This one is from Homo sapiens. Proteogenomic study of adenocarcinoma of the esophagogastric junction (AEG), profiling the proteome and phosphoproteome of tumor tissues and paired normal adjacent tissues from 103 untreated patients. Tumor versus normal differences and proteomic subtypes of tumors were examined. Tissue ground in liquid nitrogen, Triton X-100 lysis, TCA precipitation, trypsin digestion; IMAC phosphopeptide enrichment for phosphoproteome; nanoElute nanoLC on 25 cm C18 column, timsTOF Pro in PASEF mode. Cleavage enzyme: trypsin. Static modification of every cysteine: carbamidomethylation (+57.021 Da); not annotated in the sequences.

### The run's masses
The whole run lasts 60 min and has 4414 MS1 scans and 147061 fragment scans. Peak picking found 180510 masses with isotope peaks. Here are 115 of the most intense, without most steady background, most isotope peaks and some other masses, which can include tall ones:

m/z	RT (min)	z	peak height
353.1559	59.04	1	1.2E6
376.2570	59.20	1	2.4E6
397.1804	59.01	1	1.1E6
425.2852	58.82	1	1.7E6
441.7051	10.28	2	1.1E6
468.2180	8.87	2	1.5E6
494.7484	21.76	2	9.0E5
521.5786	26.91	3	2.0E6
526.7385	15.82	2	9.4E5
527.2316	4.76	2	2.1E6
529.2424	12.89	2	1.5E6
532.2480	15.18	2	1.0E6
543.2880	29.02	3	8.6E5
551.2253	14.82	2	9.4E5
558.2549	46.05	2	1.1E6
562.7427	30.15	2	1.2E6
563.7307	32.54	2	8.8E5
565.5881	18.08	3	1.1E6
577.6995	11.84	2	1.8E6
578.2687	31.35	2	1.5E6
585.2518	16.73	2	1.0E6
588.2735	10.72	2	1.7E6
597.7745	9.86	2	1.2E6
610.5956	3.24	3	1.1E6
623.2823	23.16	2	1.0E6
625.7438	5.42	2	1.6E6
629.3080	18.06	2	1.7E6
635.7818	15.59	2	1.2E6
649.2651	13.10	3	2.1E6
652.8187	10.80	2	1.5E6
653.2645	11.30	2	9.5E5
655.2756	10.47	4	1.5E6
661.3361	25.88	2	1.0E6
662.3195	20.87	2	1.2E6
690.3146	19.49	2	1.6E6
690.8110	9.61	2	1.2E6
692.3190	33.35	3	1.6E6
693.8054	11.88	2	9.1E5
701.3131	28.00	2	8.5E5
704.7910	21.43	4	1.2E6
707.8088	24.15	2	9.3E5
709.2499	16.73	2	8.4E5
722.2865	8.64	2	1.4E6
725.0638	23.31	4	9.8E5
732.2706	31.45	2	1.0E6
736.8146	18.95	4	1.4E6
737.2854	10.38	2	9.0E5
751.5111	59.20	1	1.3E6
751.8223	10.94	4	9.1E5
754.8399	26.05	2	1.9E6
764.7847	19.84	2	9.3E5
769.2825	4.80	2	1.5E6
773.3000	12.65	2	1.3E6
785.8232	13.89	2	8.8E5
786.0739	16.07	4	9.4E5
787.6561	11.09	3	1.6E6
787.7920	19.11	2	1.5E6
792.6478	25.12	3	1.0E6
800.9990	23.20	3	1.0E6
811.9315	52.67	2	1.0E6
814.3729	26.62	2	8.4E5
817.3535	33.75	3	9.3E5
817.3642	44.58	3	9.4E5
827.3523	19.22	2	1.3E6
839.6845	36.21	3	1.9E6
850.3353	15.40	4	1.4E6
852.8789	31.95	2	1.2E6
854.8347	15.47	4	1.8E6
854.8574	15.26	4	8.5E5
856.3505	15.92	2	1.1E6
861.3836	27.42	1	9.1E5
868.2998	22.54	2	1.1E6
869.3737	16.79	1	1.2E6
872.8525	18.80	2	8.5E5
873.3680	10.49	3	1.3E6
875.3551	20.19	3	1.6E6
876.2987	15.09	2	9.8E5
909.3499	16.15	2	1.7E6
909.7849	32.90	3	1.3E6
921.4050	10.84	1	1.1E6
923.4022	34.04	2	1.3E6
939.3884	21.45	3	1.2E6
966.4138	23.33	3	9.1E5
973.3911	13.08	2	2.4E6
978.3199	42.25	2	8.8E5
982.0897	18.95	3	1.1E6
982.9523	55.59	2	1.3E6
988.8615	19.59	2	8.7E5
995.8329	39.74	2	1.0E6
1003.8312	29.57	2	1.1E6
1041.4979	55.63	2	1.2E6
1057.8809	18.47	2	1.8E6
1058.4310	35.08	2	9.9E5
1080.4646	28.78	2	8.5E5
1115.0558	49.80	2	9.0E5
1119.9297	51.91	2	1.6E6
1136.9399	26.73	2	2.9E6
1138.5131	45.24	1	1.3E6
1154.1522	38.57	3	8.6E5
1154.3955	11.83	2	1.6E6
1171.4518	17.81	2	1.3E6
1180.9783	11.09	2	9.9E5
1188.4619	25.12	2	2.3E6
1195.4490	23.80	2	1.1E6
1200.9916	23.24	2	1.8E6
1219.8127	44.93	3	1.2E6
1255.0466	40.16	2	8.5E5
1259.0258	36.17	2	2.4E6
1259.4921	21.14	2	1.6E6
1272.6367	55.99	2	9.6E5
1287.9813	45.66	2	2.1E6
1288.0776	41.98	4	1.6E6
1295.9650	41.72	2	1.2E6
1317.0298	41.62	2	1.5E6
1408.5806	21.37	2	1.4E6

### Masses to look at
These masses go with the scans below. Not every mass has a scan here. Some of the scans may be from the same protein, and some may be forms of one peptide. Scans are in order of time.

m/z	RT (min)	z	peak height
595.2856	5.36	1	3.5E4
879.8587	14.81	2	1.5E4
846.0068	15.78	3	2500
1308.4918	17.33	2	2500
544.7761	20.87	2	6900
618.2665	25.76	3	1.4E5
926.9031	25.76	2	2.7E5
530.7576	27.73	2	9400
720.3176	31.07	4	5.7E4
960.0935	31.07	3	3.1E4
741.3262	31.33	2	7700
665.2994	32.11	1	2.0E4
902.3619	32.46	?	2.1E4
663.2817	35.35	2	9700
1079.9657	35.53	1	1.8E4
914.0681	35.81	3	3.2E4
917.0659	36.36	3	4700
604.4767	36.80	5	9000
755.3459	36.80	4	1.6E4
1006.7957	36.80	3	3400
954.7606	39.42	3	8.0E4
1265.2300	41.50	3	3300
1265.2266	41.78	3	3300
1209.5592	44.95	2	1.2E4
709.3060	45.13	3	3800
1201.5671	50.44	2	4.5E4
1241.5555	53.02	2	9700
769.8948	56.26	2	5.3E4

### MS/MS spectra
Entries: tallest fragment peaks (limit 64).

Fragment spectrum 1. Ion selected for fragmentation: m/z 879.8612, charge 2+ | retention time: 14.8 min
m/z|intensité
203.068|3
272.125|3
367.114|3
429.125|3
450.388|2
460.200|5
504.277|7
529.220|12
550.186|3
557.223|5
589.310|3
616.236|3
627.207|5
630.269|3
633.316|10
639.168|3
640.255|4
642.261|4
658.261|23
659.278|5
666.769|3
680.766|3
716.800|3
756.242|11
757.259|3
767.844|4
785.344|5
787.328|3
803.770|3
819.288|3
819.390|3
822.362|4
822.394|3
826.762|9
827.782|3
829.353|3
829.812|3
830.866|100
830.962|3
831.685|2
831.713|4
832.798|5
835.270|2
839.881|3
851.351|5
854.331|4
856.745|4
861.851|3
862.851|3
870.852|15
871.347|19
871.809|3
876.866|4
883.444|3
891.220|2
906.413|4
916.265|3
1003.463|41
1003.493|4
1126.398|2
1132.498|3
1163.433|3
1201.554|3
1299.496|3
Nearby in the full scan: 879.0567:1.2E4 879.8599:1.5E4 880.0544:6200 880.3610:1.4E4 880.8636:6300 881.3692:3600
Call: TKDDS(+79.97)EPSGEETVER (confident, 99%)
From: Inositol 1,4,5-triphosphate receptor associated 2 (IRAG2, Q12912)
Peak assignments: 460.200 [b4]; 504.277 [y4]; 529.220 [b5-98]; 627.207 [b5]; 633.316 [y5]; 658.261 [b6-98]; 756.242 [b6]; 819.390 [y7]; 830.866 [prec-98^2]; 870.852 [prec-18^2]; 871.347 [prec-17^2]; 906.413 [y8]; 1003.463 [y9]; 1126.398 [b10]; 1132.498 [y10]; 1201.554 [y11-98]; 1299.496 [y11]

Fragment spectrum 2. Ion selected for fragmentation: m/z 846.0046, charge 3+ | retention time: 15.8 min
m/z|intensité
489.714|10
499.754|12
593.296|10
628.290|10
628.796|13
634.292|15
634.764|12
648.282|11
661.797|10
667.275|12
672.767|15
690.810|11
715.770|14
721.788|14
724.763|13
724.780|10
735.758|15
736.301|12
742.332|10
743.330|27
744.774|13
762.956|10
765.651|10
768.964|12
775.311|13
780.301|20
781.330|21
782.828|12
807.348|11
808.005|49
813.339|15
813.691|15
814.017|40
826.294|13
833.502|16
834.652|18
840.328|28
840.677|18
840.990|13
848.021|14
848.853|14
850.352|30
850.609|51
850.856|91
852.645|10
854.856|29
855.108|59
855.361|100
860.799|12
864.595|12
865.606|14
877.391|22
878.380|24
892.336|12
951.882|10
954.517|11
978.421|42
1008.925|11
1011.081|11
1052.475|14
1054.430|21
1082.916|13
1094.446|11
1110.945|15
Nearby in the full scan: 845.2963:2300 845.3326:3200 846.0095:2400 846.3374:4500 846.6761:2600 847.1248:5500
Call: DTTSDKDDS(+79.97)LGSQQTNEQCAQK (possible, 45%); or DTTSDKDDSLGS(+79.97)QQTNEQCAQK (unlikely, 35%)
The site of the modification is ambiguous.
From: Nuclear autoantigen Sp-100 (SP100, P23497)
Peak assignments for the first candidate: 489.714 [y8^2]; 634.292 [y5]; 648.282 [b6]; 715.770 [b13^2]; 781.330 [b15-98^2]; 813.339 [prec-98^3]; 840.328 [prec-17^3]; 877.391 [y7]; 951.882 [b17^2]; 978.421 [y8]; 1008.925 [y17^2]

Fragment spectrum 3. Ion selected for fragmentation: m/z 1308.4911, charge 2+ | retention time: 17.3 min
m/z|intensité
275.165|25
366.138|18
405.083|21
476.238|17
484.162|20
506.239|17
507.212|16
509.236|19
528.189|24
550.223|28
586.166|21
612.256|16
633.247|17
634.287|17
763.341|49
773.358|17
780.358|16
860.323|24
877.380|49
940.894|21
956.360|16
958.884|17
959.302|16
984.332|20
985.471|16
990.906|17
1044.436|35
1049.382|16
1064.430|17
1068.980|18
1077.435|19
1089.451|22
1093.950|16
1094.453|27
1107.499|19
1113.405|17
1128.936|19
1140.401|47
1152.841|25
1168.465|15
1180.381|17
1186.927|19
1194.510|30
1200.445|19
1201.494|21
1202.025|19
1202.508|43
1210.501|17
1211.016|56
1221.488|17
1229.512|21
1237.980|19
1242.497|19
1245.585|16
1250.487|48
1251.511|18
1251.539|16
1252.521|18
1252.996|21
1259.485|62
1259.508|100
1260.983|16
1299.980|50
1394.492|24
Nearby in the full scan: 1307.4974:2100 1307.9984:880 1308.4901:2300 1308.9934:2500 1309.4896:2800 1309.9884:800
Call: DTTS(+79.97)DKDDS(+79.97)LGSQQTNEQCAQK (unlikely, 20%); or DTTS(+79.97)DKDDSLGS(+79.97)QQTNEQCAQK (unlikely, 15%); or DT(+79.97)TSDKDDS(+79.97)LGSQQTNEQCAQK (unlikely, 15%); or DTT(+79.97)SDKDDS(+79.97)LGSQQTNEQCAQK (unlikely, 10%)
The site of the modification is ambiguous.
From: Nuclear autoantigen Sp-100 (SP100, P23497), if the peptide is right
Peak assignments for the first candidate: 506.239 [y4]; 634.287 [y5]; 763.341 [y6]; 860.323 [b8-98]; 877.380 [y7]; 1089.451 [y9-17]; 1140.401 [b10-98]; 1200.445 [y20^2]; 1259.508 [prec-98^2]; 1299.980 [prec-17^2]

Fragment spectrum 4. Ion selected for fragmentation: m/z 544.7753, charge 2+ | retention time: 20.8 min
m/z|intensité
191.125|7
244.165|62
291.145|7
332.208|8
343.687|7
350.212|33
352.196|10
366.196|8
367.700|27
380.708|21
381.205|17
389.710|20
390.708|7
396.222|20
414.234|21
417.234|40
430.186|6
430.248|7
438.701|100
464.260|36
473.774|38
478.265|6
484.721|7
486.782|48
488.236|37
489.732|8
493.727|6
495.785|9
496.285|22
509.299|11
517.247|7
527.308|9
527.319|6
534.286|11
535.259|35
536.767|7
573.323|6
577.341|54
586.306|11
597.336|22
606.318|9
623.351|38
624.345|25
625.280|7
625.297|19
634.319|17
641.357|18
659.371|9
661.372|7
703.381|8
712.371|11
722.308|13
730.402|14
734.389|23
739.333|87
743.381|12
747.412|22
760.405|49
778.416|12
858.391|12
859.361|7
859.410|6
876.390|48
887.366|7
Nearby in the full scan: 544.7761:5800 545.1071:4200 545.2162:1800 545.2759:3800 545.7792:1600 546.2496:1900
Call: LVHNLTS(+79.97)PK (probable, 95%)
From: Intermembrane lipid transfer protein VPS13B (VPS13B, Q7Z7G8)
Peak assignments: 244.165 [y2]; 332.208 [b3-18]; 350.212 [b3]; 389.710 [y7-98^2]; 414.234 [y4-98]; 430.186 [y7-17^2]; 438.701 [y7^2]; 464.260 [b4]; 488.236 [y8^2]; 495.785 [prec-98^2]; 527.319 [y5-98]; 577.341 [b5]; 625.297 [y5]; 641.357 [y6-98]; 661.372 [b6-17]; 722.308 [y6-17]; 739.333 [y6]; 747.412 [b7-98]; 778.416 [y7-98]; 858.391 [y7-18]; 859.361 [y7-17]; 876.390 [y7]

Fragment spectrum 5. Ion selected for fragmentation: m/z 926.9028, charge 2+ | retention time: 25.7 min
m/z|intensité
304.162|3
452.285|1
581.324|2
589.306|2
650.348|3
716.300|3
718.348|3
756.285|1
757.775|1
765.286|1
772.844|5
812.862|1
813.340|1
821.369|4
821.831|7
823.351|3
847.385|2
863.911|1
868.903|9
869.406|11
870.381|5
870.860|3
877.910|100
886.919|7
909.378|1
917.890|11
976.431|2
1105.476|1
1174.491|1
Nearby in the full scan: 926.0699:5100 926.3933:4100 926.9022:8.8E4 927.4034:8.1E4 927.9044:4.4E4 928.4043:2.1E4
Call: LPLQES(+79.97)EEEEREER (confident, 99%)
From: Nuclear autoantigen Sp-100 (SP100, P23497)
Peak assignments: 304.162 [y2]; 452.285 [b4]; 581.324 [b5]; 589.306 [y4]; 650.348 [b6-98]; 716.300 [y11-98^2]; 718.348 [y5]; 756.285 [y11-18^2]; 765.286 [y11^2]; 772.844 [y12-98^2]; 821.369 [y13-98^2]; 821.831 [y12^2]; 847.385 [y6]; 877.910 [prec-98^2]; 917.890 [prec-18^2]; 976.431 [y7]; 1105.476 [y8]; 1174.491 [y9-98]

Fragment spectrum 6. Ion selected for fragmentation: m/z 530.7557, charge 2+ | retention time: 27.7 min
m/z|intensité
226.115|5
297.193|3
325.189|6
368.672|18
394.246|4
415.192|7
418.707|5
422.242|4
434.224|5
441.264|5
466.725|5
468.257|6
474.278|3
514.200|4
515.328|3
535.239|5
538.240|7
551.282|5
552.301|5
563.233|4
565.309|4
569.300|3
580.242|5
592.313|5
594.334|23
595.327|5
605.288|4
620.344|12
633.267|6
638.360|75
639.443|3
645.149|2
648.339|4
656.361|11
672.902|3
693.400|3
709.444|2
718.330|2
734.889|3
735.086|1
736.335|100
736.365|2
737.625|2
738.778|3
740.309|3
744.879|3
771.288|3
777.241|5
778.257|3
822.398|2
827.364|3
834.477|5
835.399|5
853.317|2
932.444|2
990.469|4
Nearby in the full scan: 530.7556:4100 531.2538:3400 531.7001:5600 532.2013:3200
Call: AGPVPTS(+79.97)PVR (confident, 98%)
From: Intermembrane lipid transfer protein VPS13B (VPS13B, Q7Z7G8)
Peak assignments: 226.115 [b3]; 297.193 [a4]; 325.189 [b4]; 368.672 [y6^2]; 422.242 [b5]; 466.725 [y8^2]; 538.240 [y4]; 592.313 [b7-98]; 638.360 [y6-98]; 718.330 [y6-18]; 736.335 [y6]; 834.477 [y8-98]; 835.399 [y7]; 932.444 [y8]

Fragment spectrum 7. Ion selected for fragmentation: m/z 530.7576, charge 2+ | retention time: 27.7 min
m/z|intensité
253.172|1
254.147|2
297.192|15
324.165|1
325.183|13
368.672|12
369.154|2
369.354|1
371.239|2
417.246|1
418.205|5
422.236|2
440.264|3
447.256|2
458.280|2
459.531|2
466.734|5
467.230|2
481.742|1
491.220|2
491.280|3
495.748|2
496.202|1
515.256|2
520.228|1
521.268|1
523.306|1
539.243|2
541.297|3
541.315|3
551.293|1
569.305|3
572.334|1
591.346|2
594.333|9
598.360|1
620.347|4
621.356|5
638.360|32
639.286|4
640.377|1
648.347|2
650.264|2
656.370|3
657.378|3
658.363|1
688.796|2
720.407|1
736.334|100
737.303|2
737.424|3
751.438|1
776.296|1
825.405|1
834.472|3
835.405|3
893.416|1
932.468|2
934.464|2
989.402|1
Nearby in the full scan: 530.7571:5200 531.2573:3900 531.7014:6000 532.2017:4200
Same precursor as scan 6 and at about the same time. Recurring here: that scan's b4, b5, y6, y6^2, y7 and y8^2.
Call: AGPVPTS(+79.97)PVR (probable, 90%); or AGPVPT(+79.97)SPVR (unlikely, 10%)
The site of the modification is ambiguous.
From: Intermembrane lipid transfer protein VPS13B (VPS13B, Q7Z7G8)
Peak assignments for the first candidate: 254.147 [GPV internal]; 297.192 [a4]; 325.183 [b4]; 368.672 [y6^2]; 371.239 [y3]; 418.205 [y7^2]; 422.236 [b5]; 440.264 [y4-98]; 466.734 [y8^2]; 520.228 [y4-18]; 541.315 [y5-98]; 638.360 [y6-98]; 639.286 [y5]; 736.334 [y6]; 737.424 [y7-98]; 834.472 [y8-98]; 835.405 [y7]; 932.468 [y8]

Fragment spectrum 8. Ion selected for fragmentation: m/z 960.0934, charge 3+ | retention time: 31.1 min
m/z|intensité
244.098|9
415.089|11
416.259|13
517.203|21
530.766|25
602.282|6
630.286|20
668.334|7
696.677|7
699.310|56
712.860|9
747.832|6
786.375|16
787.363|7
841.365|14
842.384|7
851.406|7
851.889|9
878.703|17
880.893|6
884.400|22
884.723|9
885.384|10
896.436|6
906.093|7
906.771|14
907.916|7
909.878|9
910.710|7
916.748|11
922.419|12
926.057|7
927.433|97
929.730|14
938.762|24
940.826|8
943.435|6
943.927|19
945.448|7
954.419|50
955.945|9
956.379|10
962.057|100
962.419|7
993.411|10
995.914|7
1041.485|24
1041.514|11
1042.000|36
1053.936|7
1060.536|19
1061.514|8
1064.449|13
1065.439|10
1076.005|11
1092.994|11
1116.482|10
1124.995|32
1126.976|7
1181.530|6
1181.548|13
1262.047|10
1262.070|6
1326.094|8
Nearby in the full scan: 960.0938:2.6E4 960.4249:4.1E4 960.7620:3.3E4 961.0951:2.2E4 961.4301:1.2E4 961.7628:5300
Call: LNECIS(+79.97)PVANEM(+15.99)NHLPAHSHDLQR (probable, 90%)
From: Nuclear autoantigen Sp-100 (SP100, P23497)
Peak assignments: 416.259 [y3]; 517.203 [b4]; 530.766 [y9^2]; 630.286 [b5]; 699.310 [b6-98]; 712.860 [y12^2]; 786.375 [y13^2]; 842.384 [y14-17^2]; 907.916 [y15^2]; 909.878 [b15^2]; 927.433 [prec-98^3]; 938.762 [prec-64^3]; 943.435 [y16^2]; 945.448 [y8-18]; 954.419 [prec-17^3]; 993.411 [b8]; 1041.514 [y18^2]; 1053.936 [b18-17^2]; 1060.536 [y9]; 1064.449 [b9]; 1076.005 [y19-98^2]; 1092.994 [y19-64^2]; 1116.482 [y19-17^2]; 1124.995 [y19^2]; 1181.548 [y20^2]; 1326.094 [y22^2]

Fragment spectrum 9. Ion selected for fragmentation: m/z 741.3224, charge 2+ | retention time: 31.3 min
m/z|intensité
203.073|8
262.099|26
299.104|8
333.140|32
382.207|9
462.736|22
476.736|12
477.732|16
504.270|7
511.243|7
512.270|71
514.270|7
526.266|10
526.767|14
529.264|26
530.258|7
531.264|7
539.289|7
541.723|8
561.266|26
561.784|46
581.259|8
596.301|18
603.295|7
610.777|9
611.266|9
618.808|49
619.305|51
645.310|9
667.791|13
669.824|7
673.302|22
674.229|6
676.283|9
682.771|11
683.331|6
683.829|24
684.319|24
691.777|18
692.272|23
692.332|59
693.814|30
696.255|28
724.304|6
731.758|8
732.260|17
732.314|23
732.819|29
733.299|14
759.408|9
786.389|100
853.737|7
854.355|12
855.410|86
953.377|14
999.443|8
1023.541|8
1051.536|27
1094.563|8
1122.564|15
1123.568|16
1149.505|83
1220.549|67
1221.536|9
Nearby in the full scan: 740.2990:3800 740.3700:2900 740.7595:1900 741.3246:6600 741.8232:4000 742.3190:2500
Call: RLNECIS(+79.97)PVANE (confident, 99%)
From: Nuclear autoantigen Sp-100 (SP100, P23497)
Peak assignments: 262.099 [y2]; 333.140 [y3]; 382.207 [PVAN internal]; 476.736 [b8-98^2]; 511.243 [y5-18]; 526.266 [b9-98^2]; 529.264 [y5]; 561.784 [b10-98^2]; 610.777 [b10^2]; 618.808 [b11-98^2]; 619.305 [b11-98^2 isotope]; 645.310 [a5]; 667.791 [b11^2]; 673.302 [b5]; 692.332 [prec-98^2]; 696.255 [y6]; 732.314 [prec-18^2]; 732.819 [prec-17^2]; 786.389 [b6]; 855.410 [b7-98]; 953.377 [b7]; 1051.536 [b9-98]; 1122.564 [b10-98]; 1123.568 [b10-98 isotope]; 1149.505 [b9]; 1220.549 [b10]

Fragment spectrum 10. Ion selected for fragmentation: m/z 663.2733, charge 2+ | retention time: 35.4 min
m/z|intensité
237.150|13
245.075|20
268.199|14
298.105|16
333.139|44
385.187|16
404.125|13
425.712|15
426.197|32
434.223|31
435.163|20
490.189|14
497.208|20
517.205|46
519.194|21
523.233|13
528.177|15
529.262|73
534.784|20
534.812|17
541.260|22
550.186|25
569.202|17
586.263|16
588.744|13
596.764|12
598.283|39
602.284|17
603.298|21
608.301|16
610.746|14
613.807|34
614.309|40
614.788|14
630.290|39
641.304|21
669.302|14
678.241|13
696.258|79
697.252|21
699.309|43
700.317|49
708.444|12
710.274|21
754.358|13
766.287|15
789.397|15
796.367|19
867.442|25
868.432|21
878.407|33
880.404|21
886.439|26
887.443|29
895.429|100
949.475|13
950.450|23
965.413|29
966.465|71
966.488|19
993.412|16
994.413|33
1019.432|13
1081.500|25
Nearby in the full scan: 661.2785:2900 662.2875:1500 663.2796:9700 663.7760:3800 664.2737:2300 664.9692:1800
Relative to scan 9, this peptide measures about 156.10 Da lighter. Shared peaks include scan 9's y3, y5 and y6. Moved by the same mass: scan 9's b5 to 517.205 (b4 here), b6 to 630.290 (b5 here), b9 to 993.412 (b8 here).
Call: LNECIS(+79.97)PVANE (confident, 99%)
From: Nuclear autoantigen Sp-100 (SP100, P23497)
Peak assignments: 245.075 [y2-17]; 333.139 [y3]; 404.125 [NEC internal]; 435.163 [S(+79.97)PVA internal]; 517.205 [b4]; 529.262 [y5]; 598.283 [y6-98]; 630.290 [b5]; 678.241 [y6-18]; 696.258 [y6]; 699.309 [b6-98]; 796.367 [b7-98]; 895.429 [b8-98]; 965.413 [a8]; 966.465 [b9-98]; 993.412 [b8]

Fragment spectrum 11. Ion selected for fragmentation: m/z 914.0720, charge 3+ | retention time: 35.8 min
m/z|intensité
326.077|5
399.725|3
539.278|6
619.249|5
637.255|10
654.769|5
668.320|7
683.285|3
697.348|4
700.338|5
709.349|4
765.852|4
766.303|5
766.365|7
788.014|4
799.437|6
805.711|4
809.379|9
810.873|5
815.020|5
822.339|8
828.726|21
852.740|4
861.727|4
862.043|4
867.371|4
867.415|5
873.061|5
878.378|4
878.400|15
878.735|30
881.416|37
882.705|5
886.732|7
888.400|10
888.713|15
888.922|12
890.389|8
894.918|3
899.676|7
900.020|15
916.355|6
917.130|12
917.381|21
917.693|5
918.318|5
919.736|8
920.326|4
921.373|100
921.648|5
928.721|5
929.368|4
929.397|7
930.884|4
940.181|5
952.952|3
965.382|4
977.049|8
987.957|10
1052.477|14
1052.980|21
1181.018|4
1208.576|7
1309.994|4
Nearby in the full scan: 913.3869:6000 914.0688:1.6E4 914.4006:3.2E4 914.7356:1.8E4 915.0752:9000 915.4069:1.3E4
Call: SAS(+79.97)PTIEAQGTSPAHDNIAFQDSTSK (possible, 50%); or S(+79.97)ASPTIEAQGTSPAHDNIAFQDSTSK (unlikely, 35%)
The site of the modification is ambiguous.
From: Inositol 1,4,5-triphosphate receptor associated 2 (IRAG2, Q12912)
Peak assignments for the first candidate: 326.077 [b3]; 539.278 [b6-98]; 619.249 [b6-18]; 637.255 [b6]; 668.320 [b7-98]; 709.349 [b15-98^2]; 765.852 [y14^2]; 766.303 [b7]; 805.711 [y23^3]; 809.379 [y15^2]; 867.415 [b9-98]; 881.416 [prec-98^3]; 888.400 [y17^2]; 929.397 [b18^2]; 965.382 [b9]; 987.957 [y19^2]; 1052.477 [y20^2]; 1052.980 [y20^2 isotope]

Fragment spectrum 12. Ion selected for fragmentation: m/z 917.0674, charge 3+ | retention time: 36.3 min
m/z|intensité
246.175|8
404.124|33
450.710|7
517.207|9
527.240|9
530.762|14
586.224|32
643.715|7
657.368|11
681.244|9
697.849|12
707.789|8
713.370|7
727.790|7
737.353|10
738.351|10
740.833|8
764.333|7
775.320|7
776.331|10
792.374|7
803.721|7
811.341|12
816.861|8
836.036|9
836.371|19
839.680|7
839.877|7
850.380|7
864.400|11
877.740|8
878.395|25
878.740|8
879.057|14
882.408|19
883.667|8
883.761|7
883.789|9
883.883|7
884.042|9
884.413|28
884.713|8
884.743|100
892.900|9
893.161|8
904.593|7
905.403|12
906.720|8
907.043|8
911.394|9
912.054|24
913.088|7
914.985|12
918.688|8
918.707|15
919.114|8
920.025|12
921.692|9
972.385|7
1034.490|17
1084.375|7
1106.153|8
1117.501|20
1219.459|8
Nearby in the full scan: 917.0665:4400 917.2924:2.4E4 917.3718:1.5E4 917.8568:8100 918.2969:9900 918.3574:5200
Call: NECIS(+79.97)PVANEMNHLPAHSHDLQR (possible, 50%); or NECISPVANEMNHLPAHS(+79.97)HDLQR (unlikely, 5%)
The site of the modification is ambiguous.
From: Nuclear autoantigen Sp-100 (SP100, P23497), if the peptide is right
Peak assignments for the first candidate: 404.124 [b3]; 517.207 [b4]; 530.762 [y9^2]; 586.224 [b5-98]; 738.351 [y6-17]; 836.036 [y21^3]; 836.371 [y21^3 isotope]; 879.057 [y22^3]; 884.413 [prec-98^3]; 911.394 [prec-17^3]

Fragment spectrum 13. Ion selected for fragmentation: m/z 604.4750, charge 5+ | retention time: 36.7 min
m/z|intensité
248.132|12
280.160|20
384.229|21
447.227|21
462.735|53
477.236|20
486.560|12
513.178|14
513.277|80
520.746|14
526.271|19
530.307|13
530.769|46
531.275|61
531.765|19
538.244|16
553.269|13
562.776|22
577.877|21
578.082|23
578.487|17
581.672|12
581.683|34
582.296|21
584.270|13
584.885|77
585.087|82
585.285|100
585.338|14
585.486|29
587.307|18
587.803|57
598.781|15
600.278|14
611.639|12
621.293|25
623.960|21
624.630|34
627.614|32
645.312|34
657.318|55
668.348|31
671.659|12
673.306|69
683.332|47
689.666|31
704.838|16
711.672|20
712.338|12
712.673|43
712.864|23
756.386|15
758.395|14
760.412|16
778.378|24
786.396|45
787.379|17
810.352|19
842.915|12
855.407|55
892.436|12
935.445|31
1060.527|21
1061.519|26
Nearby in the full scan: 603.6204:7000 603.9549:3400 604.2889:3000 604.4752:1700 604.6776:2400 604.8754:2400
Against scan 8, the neutral mass is about 140.08 Da heavier. Shared peaks include that scan's y9, y9^2 and y12^2.
Call: RLNECIS(+79.97)PVANEMNHLPAHSHDLQR (confident, 99%)
From: Nuclear autoantigen Sp-100 (SP100, P23497)
Peak assignments: 384.229 [b3]; 513.277 [b4]; 526.271 [b9-98^2]; 530.769 [y9^2]; 584.885 [prec-98^5]; 585.087 [prec-98^5 isotope]; 585.285 [prec-98^5 2nd isotope]; 585.486 [prec-98^5 3rd isotope]; 587.307 [y10^2]; 600.278 [y15^3]; 623.960 [y16^3]; 645.312 [a5]; 668.348 [y5]; 673.306 [b5]; 683.332 [b12-98^2]; 712.864 [y12^2]; 758.395 [a6]; 778.378 [y13^2]; 786.396 [b6]; 842.915 [y14^2]; 855.407 [b7-98]; 892.436 [y7]; 935.445 [y16^2]; 1060.527 [y9]

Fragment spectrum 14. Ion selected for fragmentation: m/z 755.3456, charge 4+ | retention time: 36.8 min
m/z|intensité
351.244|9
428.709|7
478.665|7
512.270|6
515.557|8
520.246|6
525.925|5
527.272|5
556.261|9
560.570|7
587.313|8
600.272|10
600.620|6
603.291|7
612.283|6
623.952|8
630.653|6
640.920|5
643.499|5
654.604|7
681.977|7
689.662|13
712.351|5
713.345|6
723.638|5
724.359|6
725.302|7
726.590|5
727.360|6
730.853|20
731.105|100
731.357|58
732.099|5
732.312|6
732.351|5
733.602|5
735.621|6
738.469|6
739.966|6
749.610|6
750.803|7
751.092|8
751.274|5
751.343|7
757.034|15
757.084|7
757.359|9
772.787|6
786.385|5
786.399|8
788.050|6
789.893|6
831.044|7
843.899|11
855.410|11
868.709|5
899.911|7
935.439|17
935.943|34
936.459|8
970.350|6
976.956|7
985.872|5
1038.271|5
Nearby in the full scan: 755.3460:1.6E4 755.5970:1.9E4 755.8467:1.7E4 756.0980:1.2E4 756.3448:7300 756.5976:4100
The same neutral mass as scan 13, at another charge and at about the same time. Recurring here: that scan's b6, y10^2, y15^3, y16^2 and y16^3.
Call: RLNECIS(+79.97)PVANEMNHLPAHSHDLQR (probable, 90%)
From: Nuclear autoantigen Sp-100 (SP100, P23497)
Peak assignments: 587.313 [y10^2]; 600.272 [y15^3]; 623.952 [y16^3]; 730.853 [prec-98^4]; 732.312 [b12^2]; 751.092 [prec-17^4]; 751.343 [prec-17^4 isotope]; 786.399 [b6]; 855.410 [b7-98]; 899.911 [y15^2]; 935.439 [y16^2]; 935.943 [y16^2 isotope]

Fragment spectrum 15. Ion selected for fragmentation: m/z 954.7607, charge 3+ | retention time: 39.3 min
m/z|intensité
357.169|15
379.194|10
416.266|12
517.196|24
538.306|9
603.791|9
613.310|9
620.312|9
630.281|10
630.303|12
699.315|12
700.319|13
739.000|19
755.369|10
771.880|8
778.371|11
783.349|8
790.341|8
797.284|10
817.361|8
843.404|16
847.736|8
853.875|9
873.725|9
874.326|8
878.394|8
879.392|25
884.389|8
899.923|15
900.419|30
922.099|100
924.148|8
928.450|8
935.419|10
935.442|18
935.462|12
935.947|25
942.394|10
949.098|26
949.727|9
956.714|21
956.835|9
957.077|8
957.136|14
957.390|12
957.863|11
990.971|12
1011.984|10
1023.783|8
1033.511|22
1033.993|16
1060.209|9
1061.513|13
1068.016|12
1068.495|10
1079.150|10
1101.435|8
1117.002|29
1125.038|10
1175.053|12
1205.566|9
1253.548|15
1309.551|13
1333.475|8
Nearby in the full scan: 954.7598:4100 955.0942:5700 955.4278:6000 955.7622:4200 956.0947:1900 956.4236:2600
Compared with scan 8, this peptide measures about 16.00 Da lighter. The peaks in common include that scan's b5 and y3. Shifted by that mass, divided by the ion's charge: that scan's y13^2 to 778.371, y15^2 to 899.923, y16^2 to 935.442, y18^2 to 1033.511, y19^2 to 1117.002.
Call: LNECIS(+79.97)PVANEMNHLPAHSHDLQR (probable, 90%)
From: Nuclear autoantigen Sp-100 (SP100, P23497)
Peak assignments: 416.266 [y3]; 630.281 [b5]; 699.315 [b6-98]; 755.369 [y6]; 778.371 [y13^2]; 797.284 [b6]; 899.923 [y15^2]; 900.419 [y15^2 isotope]; 922.099 [prec-98^3]; 935.442 [y16^2]; 935.947 [y16^2 isotope]; 949.098 [prec-17^3]; 1033.511 [y18^2]; 1068.016 [y19-98^2]; 1117.002 [y19^2]; 1253.548 [y21^2]; 1309.551 [y22-17^2]

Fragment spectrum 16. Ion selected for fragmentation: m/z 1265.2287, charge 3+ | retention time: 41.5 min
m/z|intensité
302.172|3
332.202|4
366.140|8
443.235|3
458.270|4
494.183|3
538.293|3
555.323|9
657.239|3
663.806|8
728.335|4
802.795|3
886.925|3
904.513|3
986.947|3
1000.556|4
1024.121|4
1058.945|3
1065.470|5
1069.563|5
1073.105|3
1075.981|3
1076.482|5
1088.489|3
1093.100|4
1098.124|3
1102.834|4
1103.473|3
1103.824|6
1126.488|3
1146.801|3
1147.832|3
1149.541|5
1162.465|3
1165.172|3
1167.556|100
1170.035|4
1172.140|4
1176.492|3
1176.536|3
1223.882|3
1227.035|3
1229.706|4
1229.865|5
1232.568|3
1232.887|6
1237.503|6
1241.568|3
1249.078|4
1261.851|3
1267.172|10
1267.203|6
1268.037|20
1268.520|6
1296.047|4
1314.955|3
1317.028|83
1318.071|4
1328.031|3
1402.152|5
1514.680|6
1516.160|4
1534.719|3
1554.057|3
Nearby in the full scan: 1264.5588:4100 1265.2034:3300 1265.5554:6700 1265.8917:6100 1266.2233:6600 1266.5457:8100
Call: SLTWPPSGS(+79.97)PSHAGTTPPENGLSEHPCETEQINAK (unlikely, 30%); or SLTWPPSGSPS(+79.97)HAGTTPPENGLSEHPCETEQINAK (unlikely, 5%); or SLTWPPSGSPSHAGTT(+79.97)PPENGLSEHPCETEQINAK (unlikely, 5%); or SLTWPPS(+79.97)GSPSHAGTTPPENGLSEHPCETEQINAK (unlikely, 5%)
The site of the modification is ambiguous.
From: Nuclear autoantigen Sp-100 (SP100, P23497), if the peptide is right
Peak assignments for the first candidate: 302.172 [b3]; 663.806 [y11^2]; 728.335 [y12^2]; 1126.488 [b22^2]; 1167.556 [y21-18^2]; 1170.035 [b23^2]; 1176.536 [y21^2]; 1232.568 [prec-98^3]

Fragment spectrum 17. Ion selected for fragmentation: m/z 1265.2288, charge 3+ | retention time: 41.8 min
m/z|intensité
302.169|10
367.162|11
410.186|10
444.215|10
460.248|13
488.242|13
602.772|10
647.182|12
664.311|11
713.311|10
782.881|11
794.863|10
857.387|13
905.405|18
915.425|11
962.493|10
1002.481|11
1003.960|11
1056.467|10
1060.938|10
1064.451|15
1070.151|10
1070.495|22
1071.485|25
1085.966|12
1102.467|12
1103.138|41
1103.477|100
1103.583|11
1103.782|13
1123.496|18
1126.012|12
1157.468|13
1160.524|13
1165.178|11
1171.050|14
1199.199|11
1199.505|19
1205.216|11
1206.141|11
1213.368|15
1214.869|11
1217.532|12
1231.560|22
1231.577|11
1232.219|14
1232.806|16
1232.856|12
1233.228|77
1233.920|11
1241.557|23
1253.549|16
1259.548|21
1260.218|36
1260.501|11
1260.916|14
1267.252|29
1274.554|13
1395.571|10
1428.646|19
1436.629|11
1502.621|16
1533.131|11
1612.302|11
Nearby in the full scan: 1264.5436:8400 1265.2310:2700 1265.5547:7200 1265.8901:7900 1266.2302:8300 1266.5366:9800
Call: SLTWPPSGS(+79.97)PSHAGTTPPENGLSEHPCETEQINAK (unlikely, 20%); or SLTWPPSGSPSHAGTTPPENGLS(+79.97)EHPCETEQINAK (unlikely, 10%); or SLTWPPSGSPSHAGTTPPENGLSEHPCET(+79.97)EQINAK (unlikely, 10%); or SLTWPPSGSPSHAGTT(+79.97)PPENGLSEHPCETEQINAK (unlikely, 5%)
The site of the modification is ambiguous.
From: Nuclear autoantigen Sp-100 (SP100, P23497), if the peptide is right
Peak assignments for the first candidate: 302.169 [b3]; 488.242 [b4]; 905.405 [y16-17^2]; 915.425 [y8-17]; 1060.938 [b21-18^2]; 1126.012 [y20^2]; 1231.560 [y23-18^2]; 1259.548 [prec-17^3]

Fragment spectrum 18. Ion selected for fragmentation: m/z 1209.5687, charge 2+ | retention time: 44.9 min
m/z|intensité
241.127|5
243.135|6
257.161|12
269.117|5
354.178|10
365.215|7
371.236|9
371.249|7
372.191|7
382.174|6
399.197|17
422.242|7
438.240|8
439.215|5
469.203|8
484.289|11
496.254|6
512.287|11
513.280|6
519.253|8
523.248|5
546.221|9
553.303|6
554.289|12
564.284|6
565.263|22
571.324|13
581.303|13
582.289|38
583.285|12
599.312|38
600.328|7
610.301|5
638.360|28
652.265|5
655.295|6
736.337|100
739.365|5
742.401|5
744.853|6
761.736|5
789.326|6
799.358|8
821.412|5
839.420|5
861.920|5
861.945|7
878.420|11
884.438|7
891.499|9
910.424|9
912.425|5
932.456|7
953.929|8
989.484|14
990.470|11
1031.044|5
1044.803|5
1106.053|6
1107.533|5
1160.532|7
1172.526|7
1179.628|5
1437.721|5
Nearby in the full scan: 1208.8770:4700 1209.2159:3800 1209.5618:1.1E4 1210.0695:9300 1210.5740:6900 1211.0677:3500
Against scan 7, this peptide measures about 1357.62 Da heavier. Shared peaks include that scan's y3, y6 and y8.
Call: GNLNLSPTSPETM(+15.99)AGPVPTS(+79.97)PVR (probable, 85%)
From: Intermembrane lipid transfer protein VPS13B (VPS13B, Q7Z7G8)
Peak assignments: 257.161 [a3]; 371.236 [y3]; 382.174 [b4-17]; 399.197 [b4]; 484.289 [a5]; 512.287 [b5]; 546.221 [PETM(+15.99)A internal]; 581.303 [b6-18]; 582.289 [b6-17]; 599.312 [b6]; 638.360 [y6-98]; 736.337 [y6]; 878.420 [y17-64^2]; 884.438 [b9]; 891.499 [y9-98]; 910.424 [y17^2]; 932.456 [y8]; 953.929 [y18^2]; 989.484 [y9]; 1172.526 [y22-17^2]

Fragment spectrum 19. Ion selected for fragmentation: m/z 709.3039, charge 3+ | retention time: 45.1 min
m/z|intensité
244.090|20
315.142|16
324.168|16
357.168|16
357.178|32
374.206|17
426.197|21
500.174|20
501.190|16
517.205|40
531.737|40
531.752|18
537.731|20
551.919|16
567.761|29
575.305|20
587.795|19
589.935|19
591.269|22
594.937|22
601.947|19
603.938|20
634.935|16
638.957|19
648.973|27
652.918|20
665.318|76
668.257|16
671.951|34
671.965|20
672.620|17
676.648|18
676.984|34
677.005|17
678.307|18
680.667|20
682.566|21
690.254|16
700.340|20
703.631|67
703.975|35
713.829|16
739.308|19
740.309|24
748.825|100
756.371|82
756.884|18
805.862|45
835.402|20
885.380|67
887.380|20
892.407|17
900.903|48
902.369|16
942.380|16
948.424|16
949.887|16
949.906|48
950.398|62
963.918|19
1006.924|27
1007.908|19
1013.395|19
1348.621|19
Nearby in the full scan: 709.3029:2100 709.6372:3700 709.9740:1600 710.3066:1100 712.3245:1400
Against scan 15, this peptide measures about 736.37 Da lighter. Shifted by that mass, divided by the ion's charge: that scan's y15^2 to 531.737 (y9^2 here), y18^2 to 665.318 (y12^2 here), y19^2 to 748.825 (y13^2 here), y21^2 to 885.380 (y15^2 here).
Call: LNECIS(+79.97)PVANEMNHLPAH (confident, 99%)
From: Nuclear autoantigen Sp-100 (SP100, P23497)
Peak assignments: 324.168 [y3]; 357.178 [b3]; 500.174 [b4-17]; 517.205 [b4]; 531.737 [y9^2]; 665.318 [y12^2]; 676.648 [prec-98^3]; 676.984 [prec-98^3 isotope]; 703.631 [prec-17^3]; 740.309 [y13-17^2]; 748.825 [y13^2]; 756.371 [y14-98^2]; 885.380 [y15^2]; 900.903 [y16-98^2]; 948.424 [y8]; 949.906 [y16^2]; 950.398 [b16^2]; 1006.924 [y17^2]

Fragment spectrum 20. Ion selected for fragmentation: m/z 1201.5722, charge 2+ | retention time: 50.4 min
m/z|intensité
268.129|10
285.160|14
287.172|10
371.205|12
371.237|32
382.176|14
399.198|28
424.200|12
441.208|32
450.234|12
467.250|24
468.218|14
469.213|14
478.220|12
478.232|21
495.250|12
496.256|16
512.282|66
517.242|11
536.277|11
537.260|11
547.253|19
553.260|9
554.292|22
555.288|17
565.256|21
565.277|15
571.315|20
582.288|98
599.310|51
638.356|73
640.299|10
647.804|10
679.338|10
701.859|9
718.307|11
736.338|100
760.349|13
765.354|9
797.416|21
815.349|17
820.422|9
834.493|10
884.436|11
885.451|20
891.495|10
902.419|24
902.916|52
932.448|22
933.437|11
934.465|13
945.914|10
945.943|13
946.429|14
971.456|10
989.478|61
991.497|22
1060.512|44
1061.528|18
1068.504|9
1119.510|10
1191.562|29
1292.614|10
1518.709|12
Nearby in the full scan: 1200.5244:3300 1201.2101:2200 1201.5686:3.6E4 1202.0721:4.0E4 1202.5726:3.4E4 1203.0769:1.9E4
Compared with scan 18, this peptide measures about 15.99 Da lighter. Shared peaks include scan 18's b4, b5, b6, b9, y3, y6, y8 and y9. Shifted by that mass, divided by the ion's charge: that scan's y17^2 to 902.419, y18^2 to 945.943.
Call: GNLNLSPTSPETMAGPVPTS(+79.97)PVR (probable, 95%); or GNLNLSPTSPETMAGPVPT(+79.97)SPVR (unlikely, 5%)
The site of the modification is ambiguous.
From: Intermembrane lipid transfer protein VPS13B (VPS13B, Q7Z7G8)
Peak assignments for the first candidate: 268.129 [b3-17]; 285.160 [b3]; 371.205 [a4]; 371.237 [y3]; 382.176 [b4-17]; 399.198 [b4]; 495.250 [b5-17]; 512.282 [b5]; 571.315 [a6]; 582.288 [b6-17]; 599.310 [b6]; 638.356 [y6-98]; 679.338 [b7-17]; 736.338 [y6]; 797.416 [b8]; 834.493 [y8-98]; 884.436 [b9]; 891.495 [y9-98]; 902.419 [y17^2]; 932.448 [y8]; 945.943 [y18^2]; 971.456 [y9-18]; 989.478 [y9]; 1060.512 [y10]; 1191.562 [y11]; 1292.614 [y12]; 1518.709 [y14]

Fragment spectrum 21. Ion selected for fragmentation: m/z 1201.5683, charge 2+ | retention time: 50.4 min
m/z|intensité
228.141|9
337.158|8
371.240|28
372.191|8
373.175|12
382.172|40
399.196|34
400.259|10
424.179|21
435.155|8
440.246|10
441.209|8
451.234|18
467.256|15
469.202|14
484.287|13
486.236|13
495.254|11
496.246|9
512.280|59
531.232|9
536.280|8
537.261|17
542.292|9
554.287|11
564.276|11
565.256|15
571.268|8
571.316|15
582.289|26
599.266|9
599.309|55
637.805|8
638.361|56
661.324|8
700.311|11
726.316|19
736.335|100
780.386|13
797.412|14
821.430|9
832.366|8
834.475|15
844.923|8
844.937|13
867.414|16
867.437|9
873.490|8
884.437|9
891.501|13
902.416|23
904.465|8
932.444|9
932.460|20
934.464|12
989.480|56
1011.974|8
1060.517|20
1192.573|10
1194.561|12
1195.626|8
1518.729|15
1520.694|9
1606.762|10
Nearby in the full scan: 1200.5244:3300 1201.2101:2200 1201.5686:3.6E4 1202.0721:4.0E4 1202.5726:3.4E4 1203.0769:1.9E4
The same precursor as scan 20 and at about the same time. Shared peaks include that scan's b8, b9, y3, y6, y8, y9, y10 and y17^2.
Call: GNLNLSPTSPETMAGPVPTS(+79.97)PVR (probable, 85%)
From: Intermembrane lipid transfer protein VPS13B (VPS13B, Q7Z7G8)
Peak assignments: 371.240 [y3]; 382.172 [b4-17]; 399.196 [b4]; 484.287 [a5]; 495.254 [b5-17]; 512.280 [b5]; 571.316 [a6]; 582.289 [b6-17]; 599.309 [b6]; 637.805 [y12-18^2]; 638.361 [y6-98]; 736.335 [y6]; 780.386 [b8-17]; 797.412 [b8]; 834.475 [y8-98]; 867.414 [b9-17]; 884.437 [b9]; 891.501 [y9-98]; 902.416 [y17^2]; 932.460 [y8]; 989.480 [y9]; 1060.517 [y10]; 1192.573 [prec-18^2]; 1194.561 [b12-17]

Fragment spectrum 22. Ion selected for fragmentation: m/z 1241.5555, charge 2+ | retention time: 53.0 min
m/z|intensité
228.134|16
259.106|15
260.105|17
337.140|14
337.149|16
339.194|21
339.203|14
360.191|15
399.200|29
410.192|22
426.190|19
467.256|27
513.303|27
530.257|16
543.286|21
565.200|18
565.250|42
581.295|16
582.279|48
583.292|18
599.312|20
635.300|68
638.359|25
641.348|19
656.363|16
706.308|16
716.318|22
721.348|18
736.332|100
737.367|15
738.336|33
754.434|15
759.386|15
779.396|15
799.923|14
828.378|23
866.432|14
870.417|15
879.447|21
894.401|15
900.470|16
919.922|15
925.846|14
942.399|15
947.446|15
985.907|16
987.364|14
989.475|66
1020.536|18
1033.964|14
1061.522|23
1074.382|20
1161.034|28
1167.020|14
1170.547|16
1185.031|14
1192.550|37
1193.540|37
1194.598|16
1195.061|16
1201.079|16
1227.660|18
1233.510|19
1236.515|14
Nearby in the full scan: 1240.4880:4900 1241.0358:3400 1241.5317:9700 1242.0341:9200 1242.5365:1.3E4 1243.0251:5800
Call: GNLNLSPTS(+79.97)PETMAGPVPTS(+79.97)PVR (possible, 45%); or GNLNLSPTSPET(+79.97)MAGPVPTS(+79.97)PVR (unlikely, 30%); or GNLNLSPT(+79.97)SPETMAGPVPTS(+79.97)PVR (unlikely, 5%)
The site of the modification is ambiguous.
From: Intermembrane lipid transfer protein VPS13B (VPS13B, Q7Z7G8)
Peak assignments for the first candidate: 260.105 [MAG internal]; 399.200 [b4]; 581.295 [b6-18]; 582.279 [b6-17]; 599.312 [b6]; 638.359 [y6-98]; 736.332 [y6]; 779.396 [b8-18]; 866.432 [b9-98]; 942.399 [y17^2]; 985.907 [y18^2]; 989.475 [y9]; 1192.550 [prec-98^2]

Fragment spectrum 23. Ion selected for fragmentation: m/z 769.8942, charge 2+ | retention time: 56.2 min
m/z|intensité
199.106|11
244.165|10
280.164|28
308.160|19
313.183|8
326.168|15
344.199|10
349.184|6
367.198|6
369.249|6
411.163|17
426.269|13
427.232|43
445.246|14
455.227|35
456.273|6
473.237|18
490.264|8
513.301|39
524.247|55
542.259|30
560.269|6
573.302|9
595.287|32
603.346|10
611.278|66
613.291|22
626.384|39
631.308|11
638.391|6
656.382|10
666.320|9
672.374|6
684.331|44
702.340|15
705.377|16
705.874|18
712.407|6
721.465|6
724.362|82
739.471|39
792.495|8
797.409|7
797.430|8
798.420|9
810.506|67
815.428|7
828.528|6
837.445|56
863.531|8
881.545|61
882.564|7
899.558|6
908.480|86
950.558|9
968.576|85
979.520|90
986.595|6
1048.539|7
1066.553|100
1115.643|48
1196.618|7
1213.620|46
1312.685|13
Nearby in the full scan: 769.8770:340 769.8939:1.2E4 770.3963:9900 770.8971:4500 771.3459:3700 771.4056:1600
Call: KPSLSEKKNNPS(+79.97)K with an M+2 precursor (unlikely, 25%); or KPSLS(+79.97)EKKNNPSK with an M+2 precursor (unlikely, 10%)
The site of the modification is ambiguous.
From: Inositol 1,4,5-triphosphate receptor associated 2 (IRAG2, Q12912), if the peptide is right
Peak assignments for the first candidate: 313.183 [b3]; 411.163 [y3]; 426.269 [b4]; 427.232 [y4-98]; 513.301 [b5]; 603.346 [b11-18^2]

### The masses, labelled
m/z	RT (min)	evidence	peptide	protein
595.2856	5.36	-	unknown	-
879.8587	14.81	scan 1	TKDDS(+79.97)EPSGEETVER	IRAG2
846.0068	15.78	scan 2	DTTSDKDDS(+79.97)LGSQQTNEQCAQK (site uncertain)	SP100
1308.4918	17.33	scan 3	DTTS(+79.97)DKDDS(+79.97)LGSQQTNEQCAQK (only a guess)	SP100, if the peptide is right
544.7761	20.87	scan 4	LVHNLTS(+79.97)PK	VPS13B
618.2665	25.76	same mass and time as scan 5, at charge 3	LPLQES(+79.97)EEEEREER	SP100
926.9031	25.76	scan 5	LPLQES(+79.97)EEEEREER	SP100
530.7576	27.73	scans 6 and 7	AGPVPTS(+79.97)PVR	VPS13B
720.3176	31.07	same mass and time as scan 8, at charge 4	LNECIS(+79.97)PVANEM(+15.99)NHLPAHSHDLQR	SP100
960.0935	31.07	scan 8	LNECIS(+79.97)PVANEM(+15.99)NHLPAHSHDLQR	SP100
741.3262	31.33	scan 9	RLNECIS(+79.97)PVANE	SP100
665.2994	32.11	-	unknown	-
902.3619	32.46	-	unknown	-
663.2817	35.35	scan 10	LNECIS(+79.97)PVANE	SP100
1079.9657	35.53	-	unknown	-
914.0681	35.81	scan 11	SAS(+79.97)PTIEAQGTSPAHDNIAFQDSTSK (site uncertain)	IRAG2
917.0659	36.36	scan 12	NECIS(+79.97)PVANEMNHLPAHSHDLQR (uncertain)	SP100, if the peptide is right
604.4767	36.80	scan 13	RLNECIS(+79.97)PVANEMNHLPAHSHDLQR	SP100
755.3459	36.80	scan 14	RLNECIS(+79.97)PVANEMNHLPAHSHDLQR	SP100
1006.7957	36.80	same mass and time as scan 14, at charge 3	RLNECIS(+79.97)PVANEMNHLPAHSHDLQR	SP100
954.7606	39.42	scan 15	LNECIS(+79.97)PVANEMNHLPAHSHDLQR	SP100
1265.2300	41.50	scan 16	SLTWPPSGS(+79.97)PSHAGTTPPENGLSEHPCETEQINAK (only a guess)	SP100, if the peptide is right
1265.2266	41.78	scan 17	SLTWPPSGS(+79.97)PSHAGTTPPENGLSEHPCETEQINAK (only a guess)	SP100, if the peptide is right
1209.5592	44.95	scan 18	GNLNLSPTSPETM(+15.99)AGPVPTS(+79.97)PVR	VPS13B
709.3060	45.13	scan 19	LNECIS(+79.97)PVANEMNHLPAH	SP100
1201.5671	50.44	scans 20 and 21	GNLNLSPTSPETMAGPVPTS(+79.97)PVR (site uncertain)	VPS13B
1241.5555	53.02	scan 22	GNLNLSPTS(+79.97)PETMAGPVPTS(+79.97)PVR (site uncertain)	VPS13B
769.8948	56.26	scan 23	KPSLSEKKNNPS(+79.97)K with an M+2 precursor (only a guess)	IRAG2, if the peptide is right

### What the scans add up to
- Scans 1 and 11: 2 peptides of Inositol 1,4,5-triphosphate receptor associated 2 (IRAG2, Q12912). These scans cover residues 129-154 and 440-454 of its 555 residues. Scan 23 may belong here too.
- Scans 2, 5, 8, 9, 10, 13, 14, 15 and 19: 7 peptides of Nuclear autoantigen Sp-100 (SP100, P23497). These scans cover residues 12-36, 152-165 and 220-241 of its 879 residues. Scans 3, 12, 16 and 17 may belong here too.
- Scans 4, 6, 7, 18, 20, 21 and 22: 3 peptides of Intermembrane lipid transfer protein VPS13B (VPS13B, Q7Z7G8). These scans cover residues 1244-1266 and 3046-3054 of its 4022 residues.